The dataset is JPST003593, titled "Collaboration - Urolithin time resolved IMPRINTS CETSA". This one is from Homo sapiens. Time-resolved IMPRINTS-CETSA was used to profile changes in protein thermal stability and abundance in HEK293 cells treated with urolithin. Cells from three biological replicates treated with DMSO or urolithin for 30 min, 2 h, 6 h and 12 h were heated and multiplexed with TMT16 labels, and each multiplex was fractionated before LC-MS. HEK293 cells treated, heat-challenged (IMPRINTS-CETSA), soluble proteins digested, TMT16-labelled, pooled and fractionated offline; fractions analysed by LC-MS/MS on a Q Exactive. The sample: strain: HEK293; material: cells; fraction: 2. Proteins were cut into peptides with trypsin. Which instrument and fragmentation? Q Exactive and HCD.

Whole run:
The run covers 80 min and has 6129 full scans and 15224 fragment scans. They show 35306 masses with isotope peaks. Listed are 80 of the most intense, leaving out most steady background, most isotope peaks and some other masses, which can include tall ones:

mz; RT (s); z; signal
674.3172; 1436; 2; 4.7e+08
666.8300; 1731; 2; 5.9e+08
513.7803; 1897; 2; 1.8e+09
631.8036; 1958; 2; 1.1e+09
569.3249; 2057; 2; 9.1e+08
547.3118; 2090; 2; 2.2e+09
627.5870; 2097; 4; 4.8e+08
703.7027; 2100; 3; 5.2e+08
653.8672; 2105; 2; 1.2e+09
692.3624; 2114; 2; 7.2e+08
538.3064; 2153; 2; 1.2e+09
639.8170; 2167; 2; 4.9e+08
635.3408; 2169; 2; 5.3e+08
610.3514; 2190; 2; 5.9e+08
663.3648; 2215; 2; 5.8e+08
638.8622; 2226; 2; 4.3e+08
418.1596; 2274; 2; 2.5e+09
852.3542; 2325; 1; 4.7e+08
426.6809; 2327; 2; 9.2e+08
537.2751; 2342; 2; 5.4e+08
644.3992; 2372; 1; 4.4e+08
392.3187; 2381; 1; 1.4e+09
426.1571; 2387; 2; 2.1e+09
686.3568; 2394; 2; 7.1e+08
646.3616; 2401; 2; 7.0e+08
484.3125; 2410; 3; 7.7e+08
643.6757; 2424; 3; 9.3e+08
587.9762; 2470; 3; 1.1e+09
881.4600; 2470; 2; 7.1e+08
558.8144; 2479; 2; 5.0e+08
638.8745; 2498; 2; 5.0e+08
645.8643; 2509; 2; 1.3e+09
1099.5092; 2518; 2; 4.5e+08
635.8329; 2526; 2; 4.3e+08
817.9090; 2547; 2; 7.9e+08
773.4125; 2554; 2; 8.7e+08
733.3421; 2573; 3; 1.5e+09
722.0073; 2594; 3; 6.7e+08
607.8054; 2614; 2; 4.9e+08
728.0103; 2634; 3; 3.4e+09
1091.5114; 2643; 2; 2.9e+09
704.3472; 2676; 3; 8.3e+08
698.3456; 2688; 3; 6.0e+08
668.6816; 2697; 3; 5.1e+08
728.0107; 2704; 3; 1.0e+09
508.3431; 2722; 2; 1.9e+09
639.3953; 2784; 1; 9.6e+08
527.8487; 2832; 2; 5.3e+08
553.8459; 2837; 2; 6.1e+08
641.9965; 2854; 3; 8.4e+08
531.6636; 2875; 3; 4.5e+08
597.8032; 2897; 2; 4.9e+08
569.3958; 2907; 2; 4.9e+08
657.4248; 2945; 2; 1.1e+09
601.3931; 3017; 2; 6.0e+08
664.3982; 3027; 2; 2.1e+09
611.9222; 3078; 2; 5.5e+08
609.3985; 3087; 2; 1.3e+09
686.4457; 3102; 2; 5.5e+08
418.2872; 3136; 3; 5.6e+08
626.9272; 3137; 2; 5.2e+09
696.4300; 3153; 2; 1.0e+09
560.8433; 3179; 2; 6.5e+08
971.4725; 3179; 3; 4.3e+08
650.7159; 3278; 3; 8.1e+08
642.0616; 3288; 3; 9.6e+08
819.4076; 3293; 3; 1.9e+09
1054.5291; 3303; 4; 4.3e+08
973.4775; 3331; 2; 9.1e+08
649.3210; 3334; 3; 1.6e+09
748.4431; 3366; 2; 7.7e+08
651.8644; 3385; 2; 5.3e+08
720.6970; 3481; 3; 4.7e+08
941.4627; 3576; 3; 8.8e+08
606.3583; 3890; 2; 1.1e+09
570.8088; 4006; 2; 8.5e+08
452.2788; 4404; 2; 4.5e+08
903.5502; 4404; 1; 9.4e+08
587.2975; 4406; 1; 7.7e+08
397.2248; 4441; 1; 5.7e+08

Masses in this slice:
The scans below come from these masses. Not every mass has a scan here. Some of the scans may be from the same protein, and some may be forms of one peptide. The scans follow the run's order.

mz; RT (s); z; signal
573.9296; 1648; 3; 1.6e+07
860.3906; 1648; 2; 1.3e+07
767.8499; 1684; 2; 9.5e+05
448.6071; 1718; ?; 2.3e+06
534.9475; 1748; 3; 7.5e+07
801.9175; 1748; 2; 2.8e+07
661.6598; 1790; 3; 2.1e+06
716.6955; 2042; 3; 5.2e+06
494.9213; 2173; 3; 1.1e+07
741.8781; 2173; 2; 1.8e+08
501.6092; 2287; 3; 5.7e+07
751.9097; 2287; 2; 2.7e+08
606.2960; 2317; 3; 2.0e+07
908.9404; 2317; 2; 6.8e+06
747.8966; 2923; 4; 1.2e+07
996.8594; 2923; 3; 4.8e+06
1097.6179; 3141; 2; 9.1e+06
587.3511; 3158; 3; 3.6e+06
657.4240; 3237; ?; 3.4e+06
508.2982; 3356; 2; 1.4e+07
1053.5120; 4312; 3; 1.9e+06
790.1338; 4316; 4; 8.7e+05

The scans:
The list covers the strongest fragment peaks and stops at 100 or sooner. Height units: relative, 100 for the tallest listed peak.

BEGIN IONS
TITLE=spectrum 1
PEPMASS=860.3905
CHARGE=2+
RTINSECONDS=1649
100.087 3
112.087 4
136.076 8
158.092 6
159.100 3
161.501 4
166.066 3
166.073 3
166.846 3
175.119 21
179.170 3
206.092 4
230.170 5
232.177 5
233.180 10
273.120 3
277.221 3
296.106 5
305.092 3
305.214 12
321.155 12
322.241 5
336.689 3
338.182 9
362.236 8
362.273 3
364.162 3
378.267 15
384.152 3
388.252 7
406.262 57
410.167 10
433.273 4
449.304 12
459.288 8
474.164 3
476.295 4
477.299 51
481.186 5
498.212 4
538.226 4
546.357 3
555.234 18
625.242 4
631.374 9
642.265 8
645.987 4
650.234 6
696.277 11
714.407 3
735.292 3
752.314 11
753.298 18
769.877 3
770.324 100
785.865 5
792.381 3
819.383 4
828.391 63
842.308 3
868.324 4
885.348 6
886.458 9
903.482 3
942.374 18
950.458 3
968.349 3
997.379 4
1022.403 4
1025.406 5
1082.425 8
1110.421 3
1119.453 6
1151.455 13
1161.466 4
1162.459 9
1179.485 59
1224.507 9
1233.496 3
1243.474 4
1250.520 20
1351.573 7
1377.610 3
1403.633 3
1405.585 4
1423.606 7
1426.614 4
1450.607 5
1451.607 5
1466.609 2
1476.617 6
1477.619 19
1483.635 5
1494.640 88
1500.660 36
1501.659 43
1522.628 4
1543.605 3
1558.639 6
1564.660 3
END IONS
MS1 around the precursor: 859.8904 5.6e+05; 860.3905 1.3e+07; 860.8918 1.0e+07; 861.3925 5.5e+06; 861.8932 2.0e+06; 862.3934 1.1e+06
Peak annotations:
* 175.119 = y1
* 338.182 = y2
* 498.212 = y3
* 555.234 = y4
* 642.265 = y5
* 770.324 = y6
* 885.348 = y7
* 942.374 = y8
* 1243.474 = y11
* 406.262 = b1
* 477.299 = b2
* 631.374 = b4
* 950.458 = b7
* 158.092 = y1-17
* 321.155 = y2-17
* 481.186 = y3-17
* 625.242 = y5-17
* 752.314 = y6-18
* 753.298 = y6-17
* 868.324 = y7-17
* 1025.406 = y9-64
* 1082.425 = y10-64
* 1179.485 = y11-64
* 1250.520 = y12-64
* 459.288 = b2-18
* 714.407 = b5-64
* 886.458 = b7-64
* 378.267 = a1
* 449.304 = a2
* 546.357 = a3
* 828.391 = precursor-64^2
* 273.120 = internal-QSG
* 305.092 = internal-SGC(cam)
* 474.164 = internal-PGM(ox)GD
* 112.087 = immonium R-17
* 136.076 = immonium Y
* 305.214 = cleaved tag
Ranking:
#1 (tmtpro)-TAPGM(ox)GDQSGC(cam)YR [confident]
From: RNA-binding protein 4B (RBM4B, Q9BQ04) (or a close relative)

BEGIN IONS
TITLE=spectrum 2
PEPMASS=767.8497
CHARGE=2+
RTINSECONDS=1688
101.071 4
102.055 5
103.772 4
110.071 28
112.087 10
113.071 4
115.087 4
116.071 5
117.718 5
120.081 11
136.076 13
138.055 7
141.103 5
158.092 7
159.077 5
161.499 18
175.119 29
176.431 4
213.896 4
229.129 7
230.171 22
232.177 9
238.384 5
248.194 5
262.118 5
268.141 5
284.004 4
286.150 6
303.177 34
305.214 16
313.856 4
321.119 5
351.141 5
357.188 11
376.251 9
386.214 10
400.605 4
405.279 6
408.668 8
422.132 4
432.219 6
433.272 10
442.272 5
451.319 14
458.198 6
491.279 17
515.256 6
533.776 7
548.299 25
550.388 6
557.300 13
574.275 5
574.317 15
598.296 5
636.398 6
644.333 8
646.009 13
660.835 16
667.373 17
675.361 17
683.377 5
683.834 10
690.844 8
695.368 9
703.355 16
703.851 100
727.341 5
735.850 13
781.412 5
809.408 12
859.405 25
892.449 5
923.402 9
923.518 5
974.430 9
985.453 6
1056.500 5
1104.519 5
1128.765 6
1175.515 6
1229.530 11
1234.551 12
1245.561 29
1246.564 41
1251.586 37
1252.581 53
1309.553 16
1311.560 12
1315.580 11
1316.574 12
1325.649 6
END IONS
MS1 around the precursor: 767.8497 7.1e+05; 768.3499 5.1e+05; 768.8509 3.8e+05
Peak annotations:
* 175.119 = y1
* 303.177 = y2
* 432.219 = y3
* 433.272 = b1
* 548.299 = b2
* 695.368 = b3
* 809.408 = b4
* 158.092 = y1-17
* 286.150 = y2-17
* 515.256 = y4-64
* 923.402 = y7-64
* 892.449 = b5-64
* 405.279 = a1
* 667.373 = a3
* 781.412 = a4
* 735.850 = precursor-64^2
* 101.071 = immonium Q
* 102.055 = immonium E
* 112.087 = immonium R-17
* 120.081 = immonium F
* 305.214 = cleaved tag
Ranking:
#1 (tmtpro)-QDFNM(ox)M(ox)EQR [probable]
From: Gamma-adducin (ADD3, Q9UEY8)

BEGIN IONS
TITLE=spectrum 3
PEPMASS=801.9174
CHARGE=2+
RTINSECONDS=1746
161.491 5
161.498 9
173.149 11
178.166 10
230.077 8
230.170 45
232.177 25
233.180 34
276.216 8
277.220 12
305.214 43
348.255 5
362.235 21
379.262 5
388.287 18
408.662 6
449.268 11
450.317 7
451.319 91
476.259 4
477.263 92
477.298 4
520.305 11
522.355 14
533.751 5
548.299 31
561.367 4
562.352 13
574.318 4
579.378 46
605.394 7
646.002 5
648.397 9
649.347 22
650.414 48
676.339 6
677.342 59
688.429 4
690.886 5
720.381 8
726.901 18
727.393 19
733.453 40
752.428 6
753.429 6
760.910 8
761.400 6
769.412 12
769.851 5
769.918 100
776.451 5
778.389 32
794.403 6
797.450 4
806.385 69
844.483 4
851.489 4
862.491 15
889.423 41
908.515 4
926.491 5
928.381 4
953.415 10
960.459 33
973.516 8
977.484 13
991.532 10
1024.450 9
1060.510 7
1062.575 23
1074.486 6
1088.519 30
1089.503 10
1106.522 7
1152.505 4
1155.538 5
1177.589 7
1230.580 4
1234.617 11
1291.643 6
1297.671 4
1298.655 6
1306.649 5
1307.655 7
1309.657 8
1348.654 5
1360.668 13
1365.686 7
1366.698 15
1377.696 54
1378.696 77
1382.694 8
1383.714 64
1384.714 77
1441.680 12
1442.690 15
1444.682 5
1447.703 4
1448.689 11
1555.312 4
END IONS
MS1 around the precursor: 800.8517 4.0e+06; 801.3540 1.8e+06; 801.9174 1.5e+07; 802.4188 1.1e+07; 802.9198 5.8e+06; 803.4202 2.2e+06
Peak annotations:
* 451.319 = y1
* 579.378 = y2
* 650.414 = y3
* 797.450 = y4
* 926.491 = y5
* 362.235 = b1
* 477.263 = b2
* 548.299 = b3
* 677.342 = b4
* 806.385 = b5
* 953.415 = b6
* 1024.450 = b7
* 1152.505 = b8
* 561.367 = y2-18
* 562.352 = y2-17
* 733.453 = y4-64
* 862.491 = y5-64
* 991.532 = y6-64
* 1062.575 = y7-64
* 889.423 = b6-64
* 960.459 = b7-64
* 1088.519 = b8-64
* 449.268 = a2
* 520.305 = a3
* 649.347 = a4
* 778.389 = a5
* 769.918 = precursor-64^2
* 305.214 = cleaved tag
Ranking:
#1 (tmtpro)-GDAEEM(ox)AQK(tmtpro) [confident]
From: Band 4.1-like protein 2 (EPB41L2, O43491)

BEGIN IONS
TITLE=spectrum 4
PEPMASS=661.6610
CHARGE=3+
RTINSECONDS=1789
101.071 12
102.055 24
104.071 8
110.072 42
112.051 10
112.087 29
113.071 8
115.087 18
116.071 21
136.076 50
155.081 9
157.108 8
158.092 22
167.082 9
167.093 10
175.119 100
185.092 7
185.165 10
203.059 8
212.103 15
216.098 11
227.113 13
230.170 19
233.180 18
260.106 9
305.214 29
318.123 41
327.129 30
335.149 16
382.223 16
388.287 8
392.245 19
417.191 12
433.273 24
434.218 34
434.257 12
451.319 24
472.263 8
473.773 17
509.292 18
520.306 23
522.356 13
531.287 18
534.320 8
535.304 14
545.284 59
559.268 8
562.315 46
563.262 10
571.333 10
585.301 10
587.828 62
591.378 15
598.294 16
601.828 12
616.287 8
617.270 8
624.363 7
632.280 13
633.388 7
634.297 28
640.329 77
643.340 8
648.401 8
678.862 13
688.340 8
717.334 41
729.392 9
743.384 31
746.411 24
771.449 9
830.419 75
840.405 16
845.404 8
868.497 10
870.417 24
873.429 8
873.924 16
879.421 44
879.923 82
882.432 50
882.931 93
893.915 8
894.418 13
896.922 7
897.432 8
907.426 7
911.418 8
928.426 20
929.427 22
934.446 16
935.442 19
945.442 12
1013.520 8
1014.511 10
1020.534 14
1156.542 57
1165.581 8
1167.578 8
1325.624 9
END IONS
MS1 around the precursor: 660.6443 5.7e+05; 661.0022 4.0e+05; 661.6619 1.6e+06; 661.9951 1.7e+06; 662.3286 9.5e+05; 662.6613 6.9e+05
Peak annotations:
* 175.119 = y1
* 335.149 = y2
* 434.218 = y3
* 563.262 = y4
* 634.297 = y5
* 894.418 = y7
* 392.245 = b1
* 520.306 = b2
* 382.223 = b4^2
* 545.284 = b7^2
* 601.828 = b8^2
* 157.108 = y1-18
* 158.092 = y1-17
* 318.123 = y2-17
* 417.191 = y3-17
* 616.287 = y5-18
* 617.270 = y5-17
* 717.334 = y6-64
* 830.419 = y7-64
* 945.442 = y8-64
* 1156.542 = y10-64
* 746.411 = b4-17
* 640.329 = precursor-64^3
* 327.129 = internal-PND
* 101.071 = immonium Q
* 102.055 = immonium E
* 112.087 = immonium R-17
* 305.214 = cleaved tag
Ranking:
#1 (tmtpro)-SQSRPNDIM(ox)AEVC(cam)R [confident]
From: 5'-AMP-activated protein kinase catalytic subunit alpha-1 (PRKAA1, Q13131)

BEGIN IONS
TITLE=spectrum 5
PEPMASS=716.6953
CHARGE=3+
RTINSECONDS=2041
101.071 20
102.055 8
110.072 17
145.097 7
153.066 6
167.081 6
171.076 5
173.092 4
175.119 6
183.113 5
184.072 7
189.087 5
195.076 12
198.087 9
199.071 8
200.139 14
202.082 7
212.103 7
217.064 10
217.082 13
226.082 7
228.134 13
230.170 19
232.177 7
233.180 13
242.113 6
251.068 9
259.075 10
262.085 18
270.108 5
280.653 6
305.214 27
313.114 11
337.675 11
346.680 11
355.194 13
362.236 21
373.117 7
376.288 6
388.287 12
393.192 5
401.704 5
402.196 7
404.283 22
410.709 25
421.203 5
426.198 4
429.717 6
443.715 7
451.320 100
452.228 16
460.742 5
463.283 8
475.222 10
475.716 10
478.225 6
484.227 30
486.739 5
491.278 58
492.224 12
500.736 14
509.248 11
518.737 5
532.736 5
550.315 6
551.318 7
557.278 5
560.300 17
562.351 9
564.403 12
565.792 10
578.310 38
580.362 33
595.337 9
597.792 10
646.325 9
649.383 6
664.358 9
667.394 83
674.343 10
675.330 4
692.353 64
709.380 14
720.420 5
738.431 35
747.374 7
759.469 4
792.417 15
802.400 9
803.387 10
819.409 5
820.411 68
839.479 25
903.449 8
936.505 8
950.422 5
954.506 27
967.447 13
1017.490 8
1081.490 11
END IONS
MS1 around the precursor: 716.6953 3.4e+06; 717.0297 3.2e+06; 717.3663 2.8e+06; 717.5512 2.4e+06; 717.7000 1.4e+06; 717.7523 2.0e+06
Peak annotations:
* 451.320 = y1
* 580.362 = y2
* 667.394 = y3
* 738.431 = y4
* 839.479 = y5
* 954.506 = y6
* 362.236 = b1
* 491.278 = b2
* 578.310 = b3
* 692.353 = b4
* 820.411 = b5
* 967.447 = b6
* 1081.490 = b7
* 562.351 = y2-18
* 649.383 = y3-18
* 720.420 = y4-18
* 560.300 = b3-18
* 674.343 = b4-18
* 675.330 = b4-17
* 802.400 = b5-18
* 803.387 = b5-17
* 903.449 = b6-64
* 950.422 = b6-17
* 1017.490 = b7-64
* 463.283 = a2
* 550.315 = a3
* 664.358 = a4
* 792.417 = a5
* 145.097 = internal-TA-28
* 173.092 = internal-TA
* 184.072 = internal-SN-18
* 189.087 = internal-ES-28
* 199.071 = internal-ES-18
* 200.139 = internal-NL-28
* 202.082 = internal-SN
* 217.082 = internal-ES
* 228.134 = internal-NL
* 262.085 = internal-M(ox)N
* 101.071 = immonium Q
* 102.055 = immonium E
* 305.214 = cleaved tag
Ranking:
#1 (tmtpro)-GESNQM(ox)NLDTASEK(tmtpro) [confident]
From: E3 ubiquitin-protein ligase RING2 (RNF2, Q99496)

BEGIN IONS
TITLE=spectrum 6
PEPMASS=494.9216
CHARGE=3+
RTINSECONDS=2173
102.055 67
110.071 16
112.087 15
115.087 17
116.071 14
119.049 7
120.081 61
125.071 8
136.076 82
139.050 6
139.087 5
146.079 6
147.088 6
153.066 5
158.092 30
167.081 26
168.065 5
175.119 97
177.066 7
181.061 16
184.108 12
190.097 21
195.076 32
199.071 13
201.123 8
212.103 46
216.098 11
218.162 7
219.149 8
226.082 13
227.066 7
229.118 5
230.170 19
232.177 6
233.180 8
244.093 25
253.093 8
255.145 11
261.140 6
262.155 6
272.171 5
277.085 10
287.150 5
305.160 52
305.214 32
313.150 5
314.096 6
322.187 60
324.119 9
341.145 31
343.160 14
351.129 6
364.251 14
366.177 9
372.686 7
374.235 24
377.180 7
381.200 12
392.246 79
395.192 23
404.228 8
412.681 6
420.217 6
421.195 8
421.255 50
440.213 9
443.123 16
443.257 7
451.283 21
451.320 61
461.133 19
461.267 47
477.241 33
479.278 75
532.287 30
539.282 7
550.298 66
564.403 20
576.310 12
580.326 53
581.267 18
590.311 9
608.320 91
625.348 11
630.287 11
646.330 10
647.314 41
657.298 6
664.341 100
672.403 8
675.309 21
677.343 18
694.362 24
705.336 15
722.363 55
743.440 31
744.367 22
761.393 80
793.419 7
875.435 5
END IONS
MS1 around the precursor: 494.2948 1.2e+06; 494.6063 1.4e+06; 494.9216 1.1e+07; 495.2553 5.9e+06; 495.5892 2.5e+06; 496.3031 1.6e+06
Peak annotations:
* 175.119 = y1
* 322.187 = y2
* 421.255 = y3
* 550.298 = y4
* 664.341 = y5
* 761.393 = y6
* 381.200 = y6^2
* 875.435 = y7
* 392.246 = b1
* 479.278 = b2
* 608.320 = b3
* 722.363 = b4
* 158.092 = y1-17
* 305.160 = y2-17
* 404.228 = y3-17
* 532.287 = y4-18
* 646.330 = y5-18
* 647.314 = y5-17
* 744.367 = y6-17
* 372.686 = y6-17^2
* 461.267 = b2-18
* 590.311 = b3-18
* 705.336 = b4-17
* 364.251 = a1
* 451.283 = a2
* 580.326 = a3
* 184.108 = internal-NP-28
* 201.123 = internal-EV-28
* 212.103 = internal-NP
* 216.098 = internal-EN-28
* 226.082 = internal-EN-18
* 229.118 = internal-EV
* 244.093 = internal-EN
* 341.145 = internal-ENP
* 343.160 = internal-NEV
* 440.213 = internal-PNEV
* 102.055 = immonium E
* 112.087 = immonium R-17
* 120.081 = immonium F
* 305.214 = cleaved tag
Ranking:
#1 (tmtpro)-SSENPNEVFR [confident]
From: Ubiquitin carboxyl-terminal hydrolase 5 (USP5, P45974)

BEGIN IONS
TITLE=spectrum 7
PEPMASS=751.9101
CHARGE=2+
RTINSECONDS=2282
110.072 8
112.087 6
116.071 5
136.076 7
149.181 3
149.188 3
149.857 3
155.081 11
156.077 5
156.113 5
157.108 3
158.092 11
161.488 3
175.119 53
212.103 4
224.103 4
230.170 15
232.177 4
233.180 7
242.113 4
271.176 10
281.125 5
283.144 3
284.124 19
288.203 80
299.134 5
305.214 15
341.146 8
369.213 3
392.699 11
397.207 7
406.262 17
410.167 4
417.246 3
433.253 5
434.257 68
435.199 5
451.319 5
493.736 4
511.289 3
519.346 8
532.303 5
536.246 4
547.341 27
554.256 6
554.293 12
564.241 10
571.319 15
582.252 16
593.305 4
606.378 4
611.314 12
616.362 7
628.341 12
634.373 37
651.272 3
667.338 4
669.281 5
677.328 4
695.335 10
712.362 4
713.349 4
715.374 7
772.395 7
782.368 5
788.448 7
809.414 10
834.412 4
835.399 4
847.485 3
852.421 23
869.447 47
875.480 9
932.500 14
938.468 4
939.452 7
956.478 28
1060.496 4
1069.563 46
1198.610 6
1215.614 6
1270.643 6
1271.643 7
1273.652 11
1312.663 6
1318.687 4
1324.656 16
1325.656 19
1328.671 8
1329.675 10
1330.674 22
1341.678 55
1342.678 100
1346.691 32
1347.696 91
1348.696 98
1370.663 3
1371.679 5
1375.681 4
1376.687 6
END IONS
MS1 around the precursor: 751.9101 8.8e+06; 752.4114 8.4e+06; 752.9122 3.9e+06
Peak annotations:
* 175.119 = y1
* 288.203 = y2
* 417.246 = y3
* 571.319 = y5
* 628.341 = y6
* 715.374 = y7
* 772.395 = y8
* 869.447 = y9
* 956.478 = y10
* 1069.563 = y11
* 434.257 = b1
* 547.341 = b2
* 634.373 = b3
* 788.448 = b5
* 875.480 = b6
* 932.500 = b7
* 1215.614 = b10
* 157.108 = y1-18
* 158.092 = y1-17
* 271.176 = y2-17
* 554.293 = y5-17
* 611.314 = y6-17
* 852.421 = y9-17
* 938.468 = y10-18
* 939.452 = y10-17
* 616.362 = b3-18
* 406.262 = a1
* 519.346 = a2
* 606.378 = a3
* 847.485 = a6
* 155.081 = internal-PG
* 212.103 = internal-GPG
* 224.103 = internal-SPG-18
* 242.113 = internal-SPG
* 284.124 = internal-PGE
* 299.134 = internal-PGSG
* 341.146 = internal-GPGE
* 397.207 = internal-PGEI
* 112.087 = immonium R-17
* 305.214 = cleaved tag
Ranking:
#1 (tmtpro)-EISPGSGPGEIR [confident]
From: Band 4.1-like protein 2 (EPB41L2, O43491)

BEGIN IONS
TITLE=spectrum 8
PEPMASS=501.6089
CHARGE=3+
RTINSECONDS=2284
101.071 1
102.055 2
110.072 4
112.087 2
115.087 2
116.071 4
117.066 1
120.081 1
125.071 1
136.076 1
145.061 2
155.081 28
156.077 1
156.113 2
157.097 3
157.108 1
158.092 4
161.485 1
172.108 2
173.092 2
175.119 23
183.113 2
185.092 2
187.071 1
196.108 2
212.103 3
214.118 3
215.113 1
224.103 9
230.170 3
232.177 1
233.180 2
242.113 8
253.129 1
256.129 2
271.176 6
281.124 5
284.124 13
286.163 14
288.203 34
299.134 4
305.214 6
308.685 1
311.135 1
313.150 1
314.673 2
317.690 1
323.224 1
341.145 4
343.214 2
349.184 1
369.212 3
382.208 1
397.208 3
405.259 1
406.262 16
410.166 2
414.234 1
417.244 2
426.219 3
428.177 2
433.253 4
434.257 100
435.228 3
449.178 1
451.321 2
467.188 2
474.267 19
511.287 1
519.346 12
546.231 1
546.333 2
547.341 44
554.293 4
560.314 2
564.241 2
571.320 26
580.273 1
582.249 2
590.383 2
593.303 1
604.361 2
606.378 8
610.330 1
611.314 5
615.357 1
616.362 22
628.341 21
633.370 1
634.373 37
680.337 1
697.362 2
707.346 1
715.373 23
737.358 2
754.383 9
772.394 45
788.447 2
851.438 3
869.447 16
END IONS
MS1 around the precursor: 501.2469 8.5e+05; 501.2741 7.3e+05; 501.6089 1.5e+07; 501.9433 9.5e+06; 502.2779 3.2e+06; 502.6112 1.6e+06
Same neutral mass as scan 7, at another charge and at about the same time. Shared peaks include scan 7's y1, y2, y3, y5, y6, y7, y8 and y9.
Peak annotations:
* 175.119 = y1
* 288.203 = y2
* 417.244 = y3
* 474.267 = y4
* 571.320 = y5
* 286.163 = y5^2
* 628.341 = y6
* 314.673 = y6^2
* 715.373 = y7
* 772.394 = y8
* 869.447 = y9
* 435.228 = y9^2
* 434.257 = b1
* 547.341 = b2
* 634.373 = b3
* 788.447 = b5
* 157.108 = y1-18
* 158.092 = y1-17
* 271.176 = y2-17
* 554.293 = y5-17
* 610.330 = y6-18
* 611.314 = y6-17
* 697.362 = y7-18
* 349.184 = y7-18^2
* 754.383 = y8-18
* 851.438 = y9-18
* 426.219 = y9-18^2
* 616.362 = b3-18
* 406.262 = a1
* 519.346 = a2
* 606.378 = a3
* 117.066 = internal-GS-28
* 145.061 = internal-GS
* 155.081 = internal-PG
* 157.097 = internal-SP-28
* 185.092 = internal-SP
* 187.071 = internal-GE
* 212.103 = internal-GPG
* 224.103 = internal-SPG-18
* 242.113 = internal-SPG
* 284.124 = internal-PGE
* 299.134 = internal-PGSG
* 341.145 = internal-GPGE
* 397.208 = internal-PGEI
* 102.055 = immonium E
* 112.087 = immonium R-17
* 305.214 = cleaved tag
Ranking:
#1 (tmtpro)-EISPGSGPGEIR [confident]
From: Band 4.1-like protein 2 (EPB41L2, O43491)

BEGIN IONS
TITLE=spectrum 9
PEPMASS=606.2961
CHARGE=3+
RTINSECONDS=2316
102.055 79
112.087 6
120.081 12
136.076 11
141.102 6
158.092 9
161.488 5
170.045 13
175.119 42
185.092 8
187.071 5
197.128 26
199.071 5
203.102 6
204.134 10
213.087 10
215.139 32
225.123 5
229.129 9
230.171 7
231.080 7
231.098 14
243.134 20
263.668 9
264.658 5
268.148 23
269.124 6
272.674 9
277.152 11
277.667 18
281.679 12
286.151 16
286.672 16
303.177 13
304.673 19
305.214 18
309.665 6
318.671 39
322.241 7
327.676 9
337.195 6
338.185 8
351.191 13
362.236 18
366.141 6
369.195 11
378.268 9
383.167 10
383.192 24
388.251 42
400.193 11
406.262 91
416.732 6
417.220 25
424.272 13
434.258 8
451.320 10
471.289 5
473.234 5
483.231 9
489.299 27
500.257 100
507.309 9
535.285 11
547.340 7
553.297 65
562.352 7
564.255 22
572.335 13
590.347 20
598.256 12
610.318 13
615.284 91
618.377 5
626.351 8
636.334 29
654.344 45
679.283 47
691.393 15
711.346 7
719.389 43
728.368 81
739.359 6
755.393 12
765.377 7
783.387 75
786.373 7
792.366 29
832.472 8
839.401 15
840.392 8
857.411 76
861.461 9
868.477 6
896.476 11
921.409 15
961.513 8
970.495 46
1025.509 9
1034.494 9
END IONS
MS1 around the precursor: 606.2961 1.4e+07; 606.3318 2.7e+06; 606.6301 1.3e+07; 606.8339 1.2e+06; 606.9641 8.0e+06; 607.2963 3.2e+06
Peak annotations:
* 175.119 = y1
* 303.177 = y2
* 417.220 = y3
* 564.255 = y4
* 679.283 = y5
* 792.366 = y6
* 921.409 = y7
* 1034.494 = y8
* 406.262 = b1
* 553.297 = b2
* 654.344 = b3
* 783.387 = b4
* 896.476 = b5
* 1025.509 = b6
* 158.092 = y1-17
* 286.151 = y2-17
* 400.193 = y3-17
* 500.257 = y4-64
* 615.284 = y5-64
* 728.368 = y6-64
* 857.411 = y7-64
* 970.495 = y8-64
* 489.299 = b2-64
* 535.285 = b2-18
* 590.347 = b3-64
* 636.334 = b3-18
* 719.389 = b4-64
* 765.377 = b4-18
* 832.472 = b5-64
* 961.513 = b6-64
* 378.268 = a1
* 626.351 = a3
* 755.393 = a4
* 868.477 = a5
* 102.055 = immonium E
* 112.087 = immonium R-17
* 305.214 = cleaved tag
Ranking:
#1 (tmtpro)-TM(ox)TELEIDM(ox)NQR [confident]
From: Ubiquitin carboxyl-terminal hydrolase 5 (USP5, P45974)

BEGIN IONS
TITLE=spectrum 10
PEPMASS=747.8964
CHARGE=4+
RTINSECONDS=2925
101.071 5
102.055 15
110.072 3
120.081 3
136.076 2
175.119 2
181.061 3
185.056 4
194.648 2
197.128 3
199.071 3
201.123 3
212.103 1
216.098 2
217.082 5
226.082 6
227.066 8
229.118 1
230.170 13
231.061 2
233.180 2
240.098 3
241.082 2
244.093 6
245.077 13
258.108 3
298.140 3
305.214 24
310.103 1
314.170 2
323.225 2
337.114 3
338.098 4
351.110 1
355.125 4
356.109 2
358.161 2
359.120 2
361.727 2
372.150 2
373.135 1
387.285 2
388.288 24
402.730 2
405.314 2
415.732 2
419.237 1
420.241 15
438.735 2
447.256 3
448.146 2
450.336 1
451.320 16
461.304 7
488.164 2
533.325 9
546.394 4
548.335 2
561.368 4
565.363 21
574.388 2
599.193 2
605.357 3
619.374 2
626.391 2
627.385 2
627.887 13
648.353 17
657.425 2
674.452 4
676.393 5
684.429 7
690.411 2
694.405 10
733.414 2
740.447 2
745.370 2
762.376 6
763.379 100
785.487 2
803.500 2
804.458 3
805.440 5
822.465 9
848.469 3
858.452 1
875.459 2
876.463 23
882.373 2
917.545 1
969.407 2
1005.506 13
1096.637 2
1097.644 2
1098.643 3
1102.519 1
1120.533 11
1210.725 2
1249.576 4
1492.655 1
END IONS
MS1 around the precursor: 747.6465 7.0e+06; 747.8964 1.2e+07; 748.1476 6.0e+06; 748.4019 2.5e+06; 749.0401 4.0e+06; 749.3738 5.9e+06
Peak annotations:
* 451.320 = y1
* 565.363 = y2
* 694.405 = y3
* 822.465 = y4
* 627.887 = y5^2
* 684.429 = y6^2
* 420.241 = b1
* 533.325 = b2
* 648.353 = b3
* 763.379 = b4
* 876.463 = b5
* 1005.506 = b6
* 1120.533 = b7
* 1249.576 = b8
* 1492.655 = b10
* 548.335 = y2-17
* 676.393 = y3-18
* 804.458 = y4-18
* 805.440 = y4-17
* 402.730 = y4-18^2
* 619.374 = y5-17^2
* 745.370 = b4-18
* 858.452 = b5-18
* 1102.519 = b7-18
* 848.469 = a5
* 201.123 = internal-LD-28
* 216.098 = internal-EN-28
* 217.082 = internal-ED-28
* 226.082 = internal-EN-18
* 227.066 = internal-ED-18
* 229.118 = internal-LD
* 231.061 = internal-DD
* 240.098 = internal-EQ-18
* 244.093 = internal-EN
* 245.077 = internal-ED
* 258.108 = internal-EQ
* 355.125 = internal-ENE-18
* 358.161 = internal-DIE
* 359.120 = internal-DEN
* 372.150 = internal-NEQ
* 373.135 = internal-ENE
* 488.164 = internal-EDEN
* 546.394 = internal-LK(tmtpro)
* 561.368 = internal-K(tmtpro)Q
* 674.452 = internal-QLK(tmtpro)
* 690.411 = internal-K(tmtpro)QE
* 803.500 = internal-EQLK(tmtpro)
* 101.071 = immonium Q
* 102.055 = immonium E
* 305.214 = cleaved tag
Ranking:
#1 (tmtpro)-DLDDIEDENEQLK(tmtpro)QENK(tmtpro) picked at isotope +1 [confident]
From: PRKC apoptosis WT1 regulator protein (PAWR, Q96IZ0)

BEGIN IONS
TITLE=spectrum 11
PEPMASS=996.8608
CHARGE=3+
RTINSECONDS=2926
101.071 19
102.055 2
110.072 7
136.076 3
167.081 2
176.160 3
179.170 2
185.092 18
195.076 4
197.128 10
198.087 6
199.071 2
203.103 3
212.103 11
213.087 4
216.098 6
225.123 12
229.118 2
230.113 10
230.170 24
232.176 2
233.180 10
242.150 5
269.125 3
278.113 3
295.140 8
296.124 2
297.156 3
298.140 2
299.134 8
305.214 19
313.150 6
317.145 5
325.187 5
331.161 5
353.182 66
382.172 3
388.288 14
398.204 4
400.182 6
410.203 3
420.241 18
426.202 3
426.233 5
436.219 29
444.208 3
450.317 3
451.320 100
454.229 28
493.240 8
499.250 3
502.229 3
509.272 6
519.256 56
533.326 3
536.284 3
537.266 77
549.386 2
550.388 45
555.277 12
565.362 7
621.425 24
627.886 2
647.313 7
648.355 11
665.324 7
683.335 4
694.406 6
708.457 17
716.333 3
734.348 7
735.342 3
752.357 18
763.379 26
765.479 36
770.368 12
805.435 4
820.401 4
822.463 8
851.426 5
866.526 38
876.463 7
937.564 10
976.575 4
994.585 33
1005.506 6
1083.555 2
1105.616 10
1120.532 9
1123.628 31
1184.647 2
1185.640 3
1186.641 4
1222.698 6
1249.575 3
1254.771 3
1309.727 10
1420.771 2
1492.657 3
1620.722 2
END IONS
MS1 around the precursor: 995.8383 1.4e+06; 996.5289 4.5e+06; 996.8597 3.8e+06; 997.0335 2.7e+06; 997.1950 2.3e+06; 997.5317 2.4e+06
Peak annotations:
* 451.320 = y1
* 565.362 = y2
* 694.406 = y3
* 822.463 = y4
* 1254.771 = y5
* 627.886 = y5^2
* 420.241 = b1
* 533.326 = b2
* 648.355 = b3
* 763.379 = b4
* 876.463 = b5
* 1005.506 = b6
* 1120.532 = b7
* 1249.575 = b8
* 1492.657 = b10
* 1620.722 = b11
* 1083.555 = b13^2
* 805.435 = y4-17
* 101.071 = immonium Q
* 102.055 = immonium E
* 305.214 = cleaved tag
Ranking:
#1 (tmtpro)-DLDDIEDENEQLK(tmtpro)QENK(tmtpro) picked at isotope +1 [confident]
From: PRKC apoptosis WT1 regulator protein (PAWR, Q96IZ0)

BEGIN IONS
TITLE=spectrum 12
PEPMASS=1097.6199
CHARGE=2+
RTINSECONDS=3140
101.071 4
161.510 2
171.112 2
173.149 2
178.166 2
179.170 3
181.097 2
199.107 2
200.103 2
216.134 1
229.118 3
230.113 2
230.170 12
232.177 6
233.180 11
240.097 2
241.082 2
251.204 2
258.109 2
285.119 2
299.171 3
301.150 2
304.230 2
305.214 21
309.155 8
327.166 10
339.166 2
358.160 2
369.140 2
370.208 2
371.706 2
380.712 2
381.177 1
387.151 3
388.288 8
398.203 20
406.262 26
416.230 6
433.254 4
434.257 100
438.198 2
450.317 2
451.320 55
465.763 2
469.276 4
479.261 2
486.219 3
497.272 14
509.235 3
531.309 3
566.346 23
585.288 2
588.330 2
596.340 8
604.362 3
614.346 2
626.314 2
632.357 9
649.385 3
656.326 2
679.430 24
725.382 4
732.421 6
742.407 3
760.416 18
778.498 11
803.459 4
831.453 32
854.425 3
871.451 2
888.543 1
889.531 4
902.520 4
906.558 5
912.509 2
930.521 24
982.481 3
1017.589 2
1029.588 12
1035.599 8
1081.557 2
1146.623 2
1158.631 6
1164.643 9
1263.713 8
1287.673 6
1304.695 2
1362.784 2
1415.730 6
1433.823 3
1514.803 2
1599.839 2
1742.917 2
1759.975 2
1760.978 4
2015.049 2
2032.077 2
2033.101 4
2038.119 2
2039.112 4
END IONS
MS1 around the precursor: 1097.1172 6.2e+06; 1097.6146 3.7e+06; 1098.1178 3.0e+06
Peak annotations:
* 451.320 = y1
* 566.346 = y2
* 679.430 = y3
* 778.498 = y4
* 906.558 = y5
* 1035.599 = y6
* 1164.643 = y7
* 1263.713 = y8
* 1362.784 = y9
* 1433.823 = y10
* 1759.975 = y13
* 434.257 = b1
* 531.309 = b2
* 632.357 = b3
* 760.416 = b4
* 831.453 = b5
* 930.521 = b6
* 1029.588 = b7
* 1158.631 = b8
* 1287.673 = b9
* 1415.730 = b10
* 1514.803 = b11
* 1742.917 = b13
* 888.543 = y5-18
* 889.531 = y5-17
* 1017.589 = y6-18
* 1146.623 = y7-18
* 614.346 = b3-18
* 742.407 = b4-18
* 912.509 = b6-18
* 406.262 = a1
* 604.362 = a3
* 732.421 = a4
* 803.459 = a5
* 902.520 = a6
* 171.112 = internal-AV
* 181.097 = internal-PT-18
* 199.107 = internal-PT
* 200.103 = internal-QA
* 229.118 = internal-VE
* 230.113 = internal-TQ
* 240.097 = internal-EQ-18
* 258.109 = internal-EQ
* 299.171 = internal-QAV
* 301.150 = internal-TQA
* 309.155 = internal-PTQ-18
* 327.166 = internal-PTQ
* 358.160 = internal-VEE
* 369.140 = internal-EEQ-18
* 387.151 = internal-EEQ
* 398.203 = internal-PTQA
* 486.219 = internal-VEEQ
* 497.272 = internal-PTQAV
* 596.340 = internal-PTQAVV
* 101.071 = immonium Q
* 305.214 = cleaved tag
* 1760.978 = y13 isotope
Ranking:
#1 (tmtpro)-EPTQAVVEEQVLDK(tmtpro) picked at isotope +1 [confident]
From: Band 4.1-like protein 2 (EPB41L2, O43491)

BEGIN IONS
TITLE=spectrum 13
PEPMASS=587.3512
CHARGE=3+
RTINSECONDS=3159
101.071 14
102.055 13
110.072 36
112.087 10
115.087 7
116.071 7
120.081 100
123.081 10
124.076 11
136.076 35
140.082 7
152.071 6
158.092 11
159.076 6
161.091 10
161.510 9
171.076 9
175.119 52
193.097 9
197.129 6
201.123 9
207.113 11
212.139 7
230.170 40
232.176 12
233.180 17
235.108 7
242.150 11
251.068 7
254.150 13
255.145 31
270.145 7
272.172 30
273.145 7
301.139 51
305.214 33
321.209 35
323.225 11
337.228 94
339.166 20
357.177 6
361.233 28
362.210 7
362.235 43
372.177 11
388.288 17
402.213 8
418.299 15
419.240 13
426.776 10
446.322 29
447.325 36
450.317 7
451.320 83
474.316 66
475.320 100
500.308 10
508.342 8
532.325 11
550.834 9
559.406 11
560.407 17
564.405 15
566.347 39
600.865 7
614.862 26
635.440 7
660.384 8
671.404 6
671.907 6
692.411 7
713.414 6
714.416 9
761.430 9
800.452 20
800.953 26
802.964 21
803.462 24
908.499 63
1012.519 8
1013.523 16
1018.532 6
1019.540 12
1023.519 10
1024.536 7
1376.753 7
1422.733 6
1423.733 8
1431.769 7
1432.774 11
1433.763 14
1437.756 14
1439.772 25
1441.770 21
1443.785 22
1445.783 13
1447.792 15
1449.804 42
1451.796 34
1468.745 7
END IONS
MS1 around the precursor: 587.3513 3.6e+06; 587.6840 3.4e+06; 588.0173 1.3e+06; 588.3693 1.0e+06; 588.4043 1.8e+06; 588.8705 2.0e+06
Peak annotations:
* 175.119 = y1
* 272.172 = y2
* 419.240 = y3
* 532.325 = y4
* 660.384 = y5
* 761.430 = y6
* 908.499 = y7
* 1023.519 = y8
* 426.776 = b2^2
* 500.308 = b3^2
* 550.834 = b4^2
* 614.862 = b5^2
* 671.404 = b6^2
* 158.092 = y1-17
* 255.145 = y2-17
* 402.213 = y3-17
* 101.071 = immonium Q
* 112.087 = immonium R-17
* 120.081 = immonium F
* 305.214 = cleaved tag
* 671.907 = b6^2 isotope
Ranking:
#1 (tmtpro)-K(tmtpro)DFTQLFPR [confident]
From: Mitogen-activated protein kinase 13 (MAPK13, O15264)

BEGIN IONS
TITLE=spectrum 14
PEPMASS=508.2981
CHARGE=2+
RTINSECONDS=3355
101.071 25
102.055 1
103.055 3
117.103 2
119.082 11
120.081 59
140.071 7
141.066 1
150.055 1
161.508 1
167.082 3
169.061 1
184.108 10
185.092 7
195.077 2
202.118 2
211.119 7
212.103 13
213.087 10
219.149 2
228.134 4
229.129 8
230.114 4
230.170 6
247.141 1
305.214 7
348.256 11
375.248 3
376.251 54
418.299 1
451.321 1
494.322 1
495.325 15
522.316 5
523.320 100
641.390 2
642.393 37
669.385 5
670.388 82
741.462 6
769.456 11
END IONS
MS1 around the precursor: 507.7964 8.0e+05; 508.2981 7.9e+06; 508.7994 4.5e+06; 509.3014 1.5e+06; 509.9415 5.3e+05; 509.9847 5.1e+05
Peak annotations: -
Ranking: no confident match

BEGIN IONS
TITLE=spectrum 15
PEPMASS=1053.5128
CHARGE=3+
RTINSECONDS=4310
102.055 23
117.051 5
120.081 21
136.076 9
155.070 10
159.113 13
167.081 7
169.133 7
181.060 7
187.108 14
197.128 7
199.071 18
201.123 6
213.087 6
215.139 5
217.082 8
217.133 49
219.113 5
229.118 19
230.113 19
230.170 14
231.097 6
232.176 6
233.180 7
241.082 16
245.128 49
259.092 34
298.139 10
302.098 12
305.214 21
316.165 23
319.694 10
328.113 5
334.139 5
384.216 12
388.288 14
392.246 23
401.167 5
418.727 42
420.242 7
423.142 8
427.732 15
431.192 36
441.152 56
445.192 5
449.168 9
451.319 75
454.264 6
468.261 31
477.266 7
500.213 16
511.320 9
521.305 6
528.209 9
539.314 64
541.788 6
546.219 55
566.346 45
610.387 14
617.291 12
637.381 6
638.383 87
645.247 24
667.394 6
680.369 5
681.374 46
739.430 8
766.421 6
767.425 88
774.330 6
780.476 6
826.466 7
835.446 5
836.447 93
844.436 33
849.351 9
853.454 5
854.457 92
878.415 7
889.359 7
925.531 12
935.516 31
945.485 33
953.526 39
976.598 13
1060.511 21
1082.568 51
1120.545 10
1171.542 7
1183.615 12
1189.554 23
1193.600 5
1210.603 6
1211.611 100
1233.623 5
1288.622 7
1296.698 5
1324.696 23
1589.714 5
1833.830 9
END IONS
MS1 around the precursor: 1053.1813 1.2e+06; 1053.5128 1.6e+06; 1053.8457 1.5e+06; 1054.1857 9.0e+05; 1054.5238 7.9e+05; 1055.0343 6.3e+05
Peak annotations:
* 451.319 = y1
* 566.346 = y2
* 681.374 = y3
* 844.436 = y4
* 945.485 = y5
* 1060.511 = y6
* 1189.554 = y7
* 1288.622 = y8
* 1589.714 = y11
* 1833.830 = y13
* 392.246 = b1
* 539.314 = b2
* 638.383 = b3
* 767.425 = b4
* 854.457 = b5
* 953.526 = b6
* 1082.568 = b7
* 1211.611 = b8
* 1324.696 = b9
* 1171.542 = y7-18
* 521.305 = b2-18
* 836.447 = b5-18
* 935.516 = b6-18
* 1193.600 = b8-18
* 511.320 = a2
* 610.387 = a3
* 739.430 = a4
* 826.466 = a5
* 925.531 = a6
* 1183.615 = a8
* 1296.698 = a9
* 159.113 = internal-SV-28
* 187.108 = internal-SV
* 199.071 = internal-ES-18
* 201.123 = internal-VE-28
* 217.082 = internal-ES
* 217.133 = internal-PF-28
* 219.113 = internal-FA
* 229.118 = internal-VE
* 231.097 = internal-EE-28
* 241.082 = internal-EE-18
* 245.128 = internal-PF
* 259.092 = internal-EE
* 302.098 = internal-ADD
* 316.165 = internal-PFA
* 334.139 = internal-FAD
* 401.167 = internal-ADDV
* 431.192 = internal-PFAD
* 445.192 = internal-ESVE
* 449.168 = internal-FADD
* 546.219 = internal-PFADD
* 102.055 = immonium E
* 120.081 = immonium F
* 136.076 = immonium Y
* 305.214 = cleaved tag
Ranking:
#1 (tmtpro)-SFVESVEEIPFADDVEDTYDDK(tmtpro) picked at isotope +1 [confident]
From: [F-actin]-monooxygenase MICAL3 (MICAL3, Q7RTP6)

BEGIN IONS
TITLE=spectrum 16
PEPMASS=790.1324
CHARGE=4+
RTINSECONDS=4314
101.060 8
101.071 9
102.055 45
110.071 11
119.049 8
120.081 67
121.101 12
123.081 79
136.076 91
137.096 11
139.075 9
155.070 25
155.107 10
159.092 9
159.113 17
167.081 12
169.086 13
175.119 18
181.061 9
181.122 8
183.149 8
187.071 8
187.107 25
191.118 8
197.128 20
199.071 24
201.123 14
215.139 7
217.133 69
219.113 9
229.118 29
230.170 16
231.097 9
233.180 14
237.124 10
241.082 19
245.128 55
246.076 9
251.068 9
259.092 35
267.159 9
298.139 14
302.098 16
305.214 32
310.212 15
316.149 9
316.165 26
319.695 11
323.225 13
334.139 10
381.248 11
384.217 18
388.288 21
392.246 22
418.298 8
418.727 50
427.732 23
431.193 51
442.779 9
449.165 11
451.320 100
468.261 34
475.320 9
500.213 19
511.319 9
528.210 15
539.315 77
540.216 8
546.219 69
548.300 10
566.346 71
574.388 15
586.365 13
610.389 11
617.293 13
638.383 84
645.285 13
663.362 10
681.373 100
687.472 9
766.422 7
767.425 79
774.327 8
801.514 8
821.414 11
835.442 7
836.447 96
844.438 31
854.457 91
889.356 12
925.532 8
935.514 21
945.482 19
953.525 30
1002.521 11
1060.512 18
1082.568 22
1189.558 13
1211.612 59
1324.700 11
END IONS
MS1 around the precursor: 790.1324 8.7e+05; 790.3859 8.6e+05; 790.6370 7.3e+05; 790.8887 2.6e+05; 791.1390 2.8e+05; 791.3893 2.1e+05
Peak annotations:
* 451.320 = y1
* 566.346 = y2
* 681.373 = y3
* 844.438 = y4
* 945.482 = y5
* 1060.512 = y6
* 1189.558 = y7
* 392.246 = b1
* 539.315 = b2
* 638.383 = b3
* 767.425 = b4
* 854.457 = b5
* 953.525 = b6
* 1082.568 = b7
* 1211.612 = b8
* 1324.700 = b9
* 663.362 = y3-18
* 836.447 = b5-18
* 935.514 = b6-18
* 511.319 = a2
* 610.389 = a3
* 925.532 = a6
* 159.113 = internal-SV-28
* 187.071 = internal-AD
* 187.107 = internal-SV
* 191.118 = internal-FA-28
* 201.123 = internal-VE-28
* 217.133 = internal-PF-28
* 219.113 = internal-FA
* 229.118 = internal-VE
* 231.097 = internal-EE-28
* 241.082 = internal-EE-18
* 245.128 = internal-PF
* 259.092 = internal-EE
* 298.139 = internal-VES-18
* 302.098 = internal-ADD
* 316.149 = internal-VES
* 316.165 = internal-PFA
* 334.139 = internal-FAD
* 431.193 = internal-PFAD
* 449.165 = internal-FADD
* 546.219 = internal-PFADD
* 645.285 = internal-PFADDV
* 102.055 = immonium E
* 120.081 = immonium F
* 136.076 = immonium Y
* 305.214 = cleaved tag
Ranking:
#1 (tmtpro)-SFVESVEEIPFADDVEDTYDDK(tmtpro) [confident]
From: [F-actin]-monooxygenase MICAL3 (MICAL3, Q7RTP6)

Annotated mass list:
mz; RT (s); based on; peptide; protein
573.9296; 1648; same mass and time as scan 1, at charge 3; (tmtpro)-TAPGM(ox)GDQSGC(cam)YR; RBM4B (or a close relative)
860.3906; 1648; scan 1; (tmtpro)-TAPGM(ox)GDQSGC(cam)YR; RBM4B (or a close relative)
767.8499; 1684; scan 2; (tmtpro)-QDFNM(ox)M(ox)EQR; ADD3
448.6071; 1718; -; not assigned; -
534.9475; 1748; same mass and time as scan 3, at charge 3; (tmtpro)-GDAEEM(ox)AQK(tmtpro); EPB41L2
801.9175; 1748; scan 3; (tmtpro)-GDAEEM(ox)AQK(tmtpro); EPB41L2
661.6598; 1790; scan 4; (tmtpro)-SQSRPNDIM(ox)AEVC(cam)R; PRKAA1
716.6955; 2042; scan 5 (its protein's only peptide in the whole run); (tmtpro)-GESNQM(ox)NLDTASEK(tmtpro); RNF2 (rests on one peptide)
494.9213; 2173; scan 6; (tmtpro)-SSENPNEVFR; USP5
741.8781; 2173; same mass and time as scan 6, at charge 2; (tmtpro)-SSENPNEVFR; USP5
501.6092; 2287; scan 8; (tmtpro)-EISPGSGPGEIR; EPB41L2
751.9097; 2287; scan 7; (tmtpro)-EISPGSGPGEIR; EPB41L2
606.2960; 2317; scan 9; (tmtpro)-TM(ox)TELEIDM(ox)NQR; USP5
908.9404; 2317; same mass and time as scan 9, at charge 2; (tmtpro)-TM(ox)TELEIDM(ox)NQR; USP5
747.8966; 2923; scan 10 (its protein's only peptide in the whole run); (tmtpro)-DLDDIEDENEQLK(tmtpro)QENK(tmtpro) picked at isotope +1; PAWR (rests on one peptide)
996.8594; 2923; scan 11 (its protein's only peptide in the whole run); (tmtpro)-DLDDIEDENEQLK(tmtpro)QENK(tmtpro) picked at isotope +1; PAWR (rests on one peptide)
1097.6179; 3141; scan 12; (tmtpro)-EPTQAVVEEQVLDK(tmtpro) picked at isotope +1; EPB41L2
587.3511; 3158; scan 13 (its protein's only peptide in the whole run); (tmtpro)-K(tmtpro)DFTQLFPR; MAPK13 (rests on one peptide)
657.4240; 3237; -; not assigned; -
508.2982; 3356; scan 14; not assigned; -
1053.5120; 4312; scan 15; (tmtpro)-SFVESVEEIPFADDVEDTYDDK(tmtpro) picked at isotope +1; MICAL3
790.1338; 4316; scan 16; (tmtpro)-SFVESVEEIPFADDVEDTYDDK(tmtpro); MICAL3

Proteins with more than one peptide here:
- Scans 3, 7, 8 and 12: 3 peptides of Band 4.1-like protein 2 (EPB41L2, O43491). These scans cover residues 101-114, 127-135 and 713-724 of its 1005 residues.
- Scans 6 and 9: 2 peptides of Ubiquitin carboxyl-terminal hydrolase 5 (USP5, P45974). These scans cover residues 292-303 and 453-462 of its 858 residues.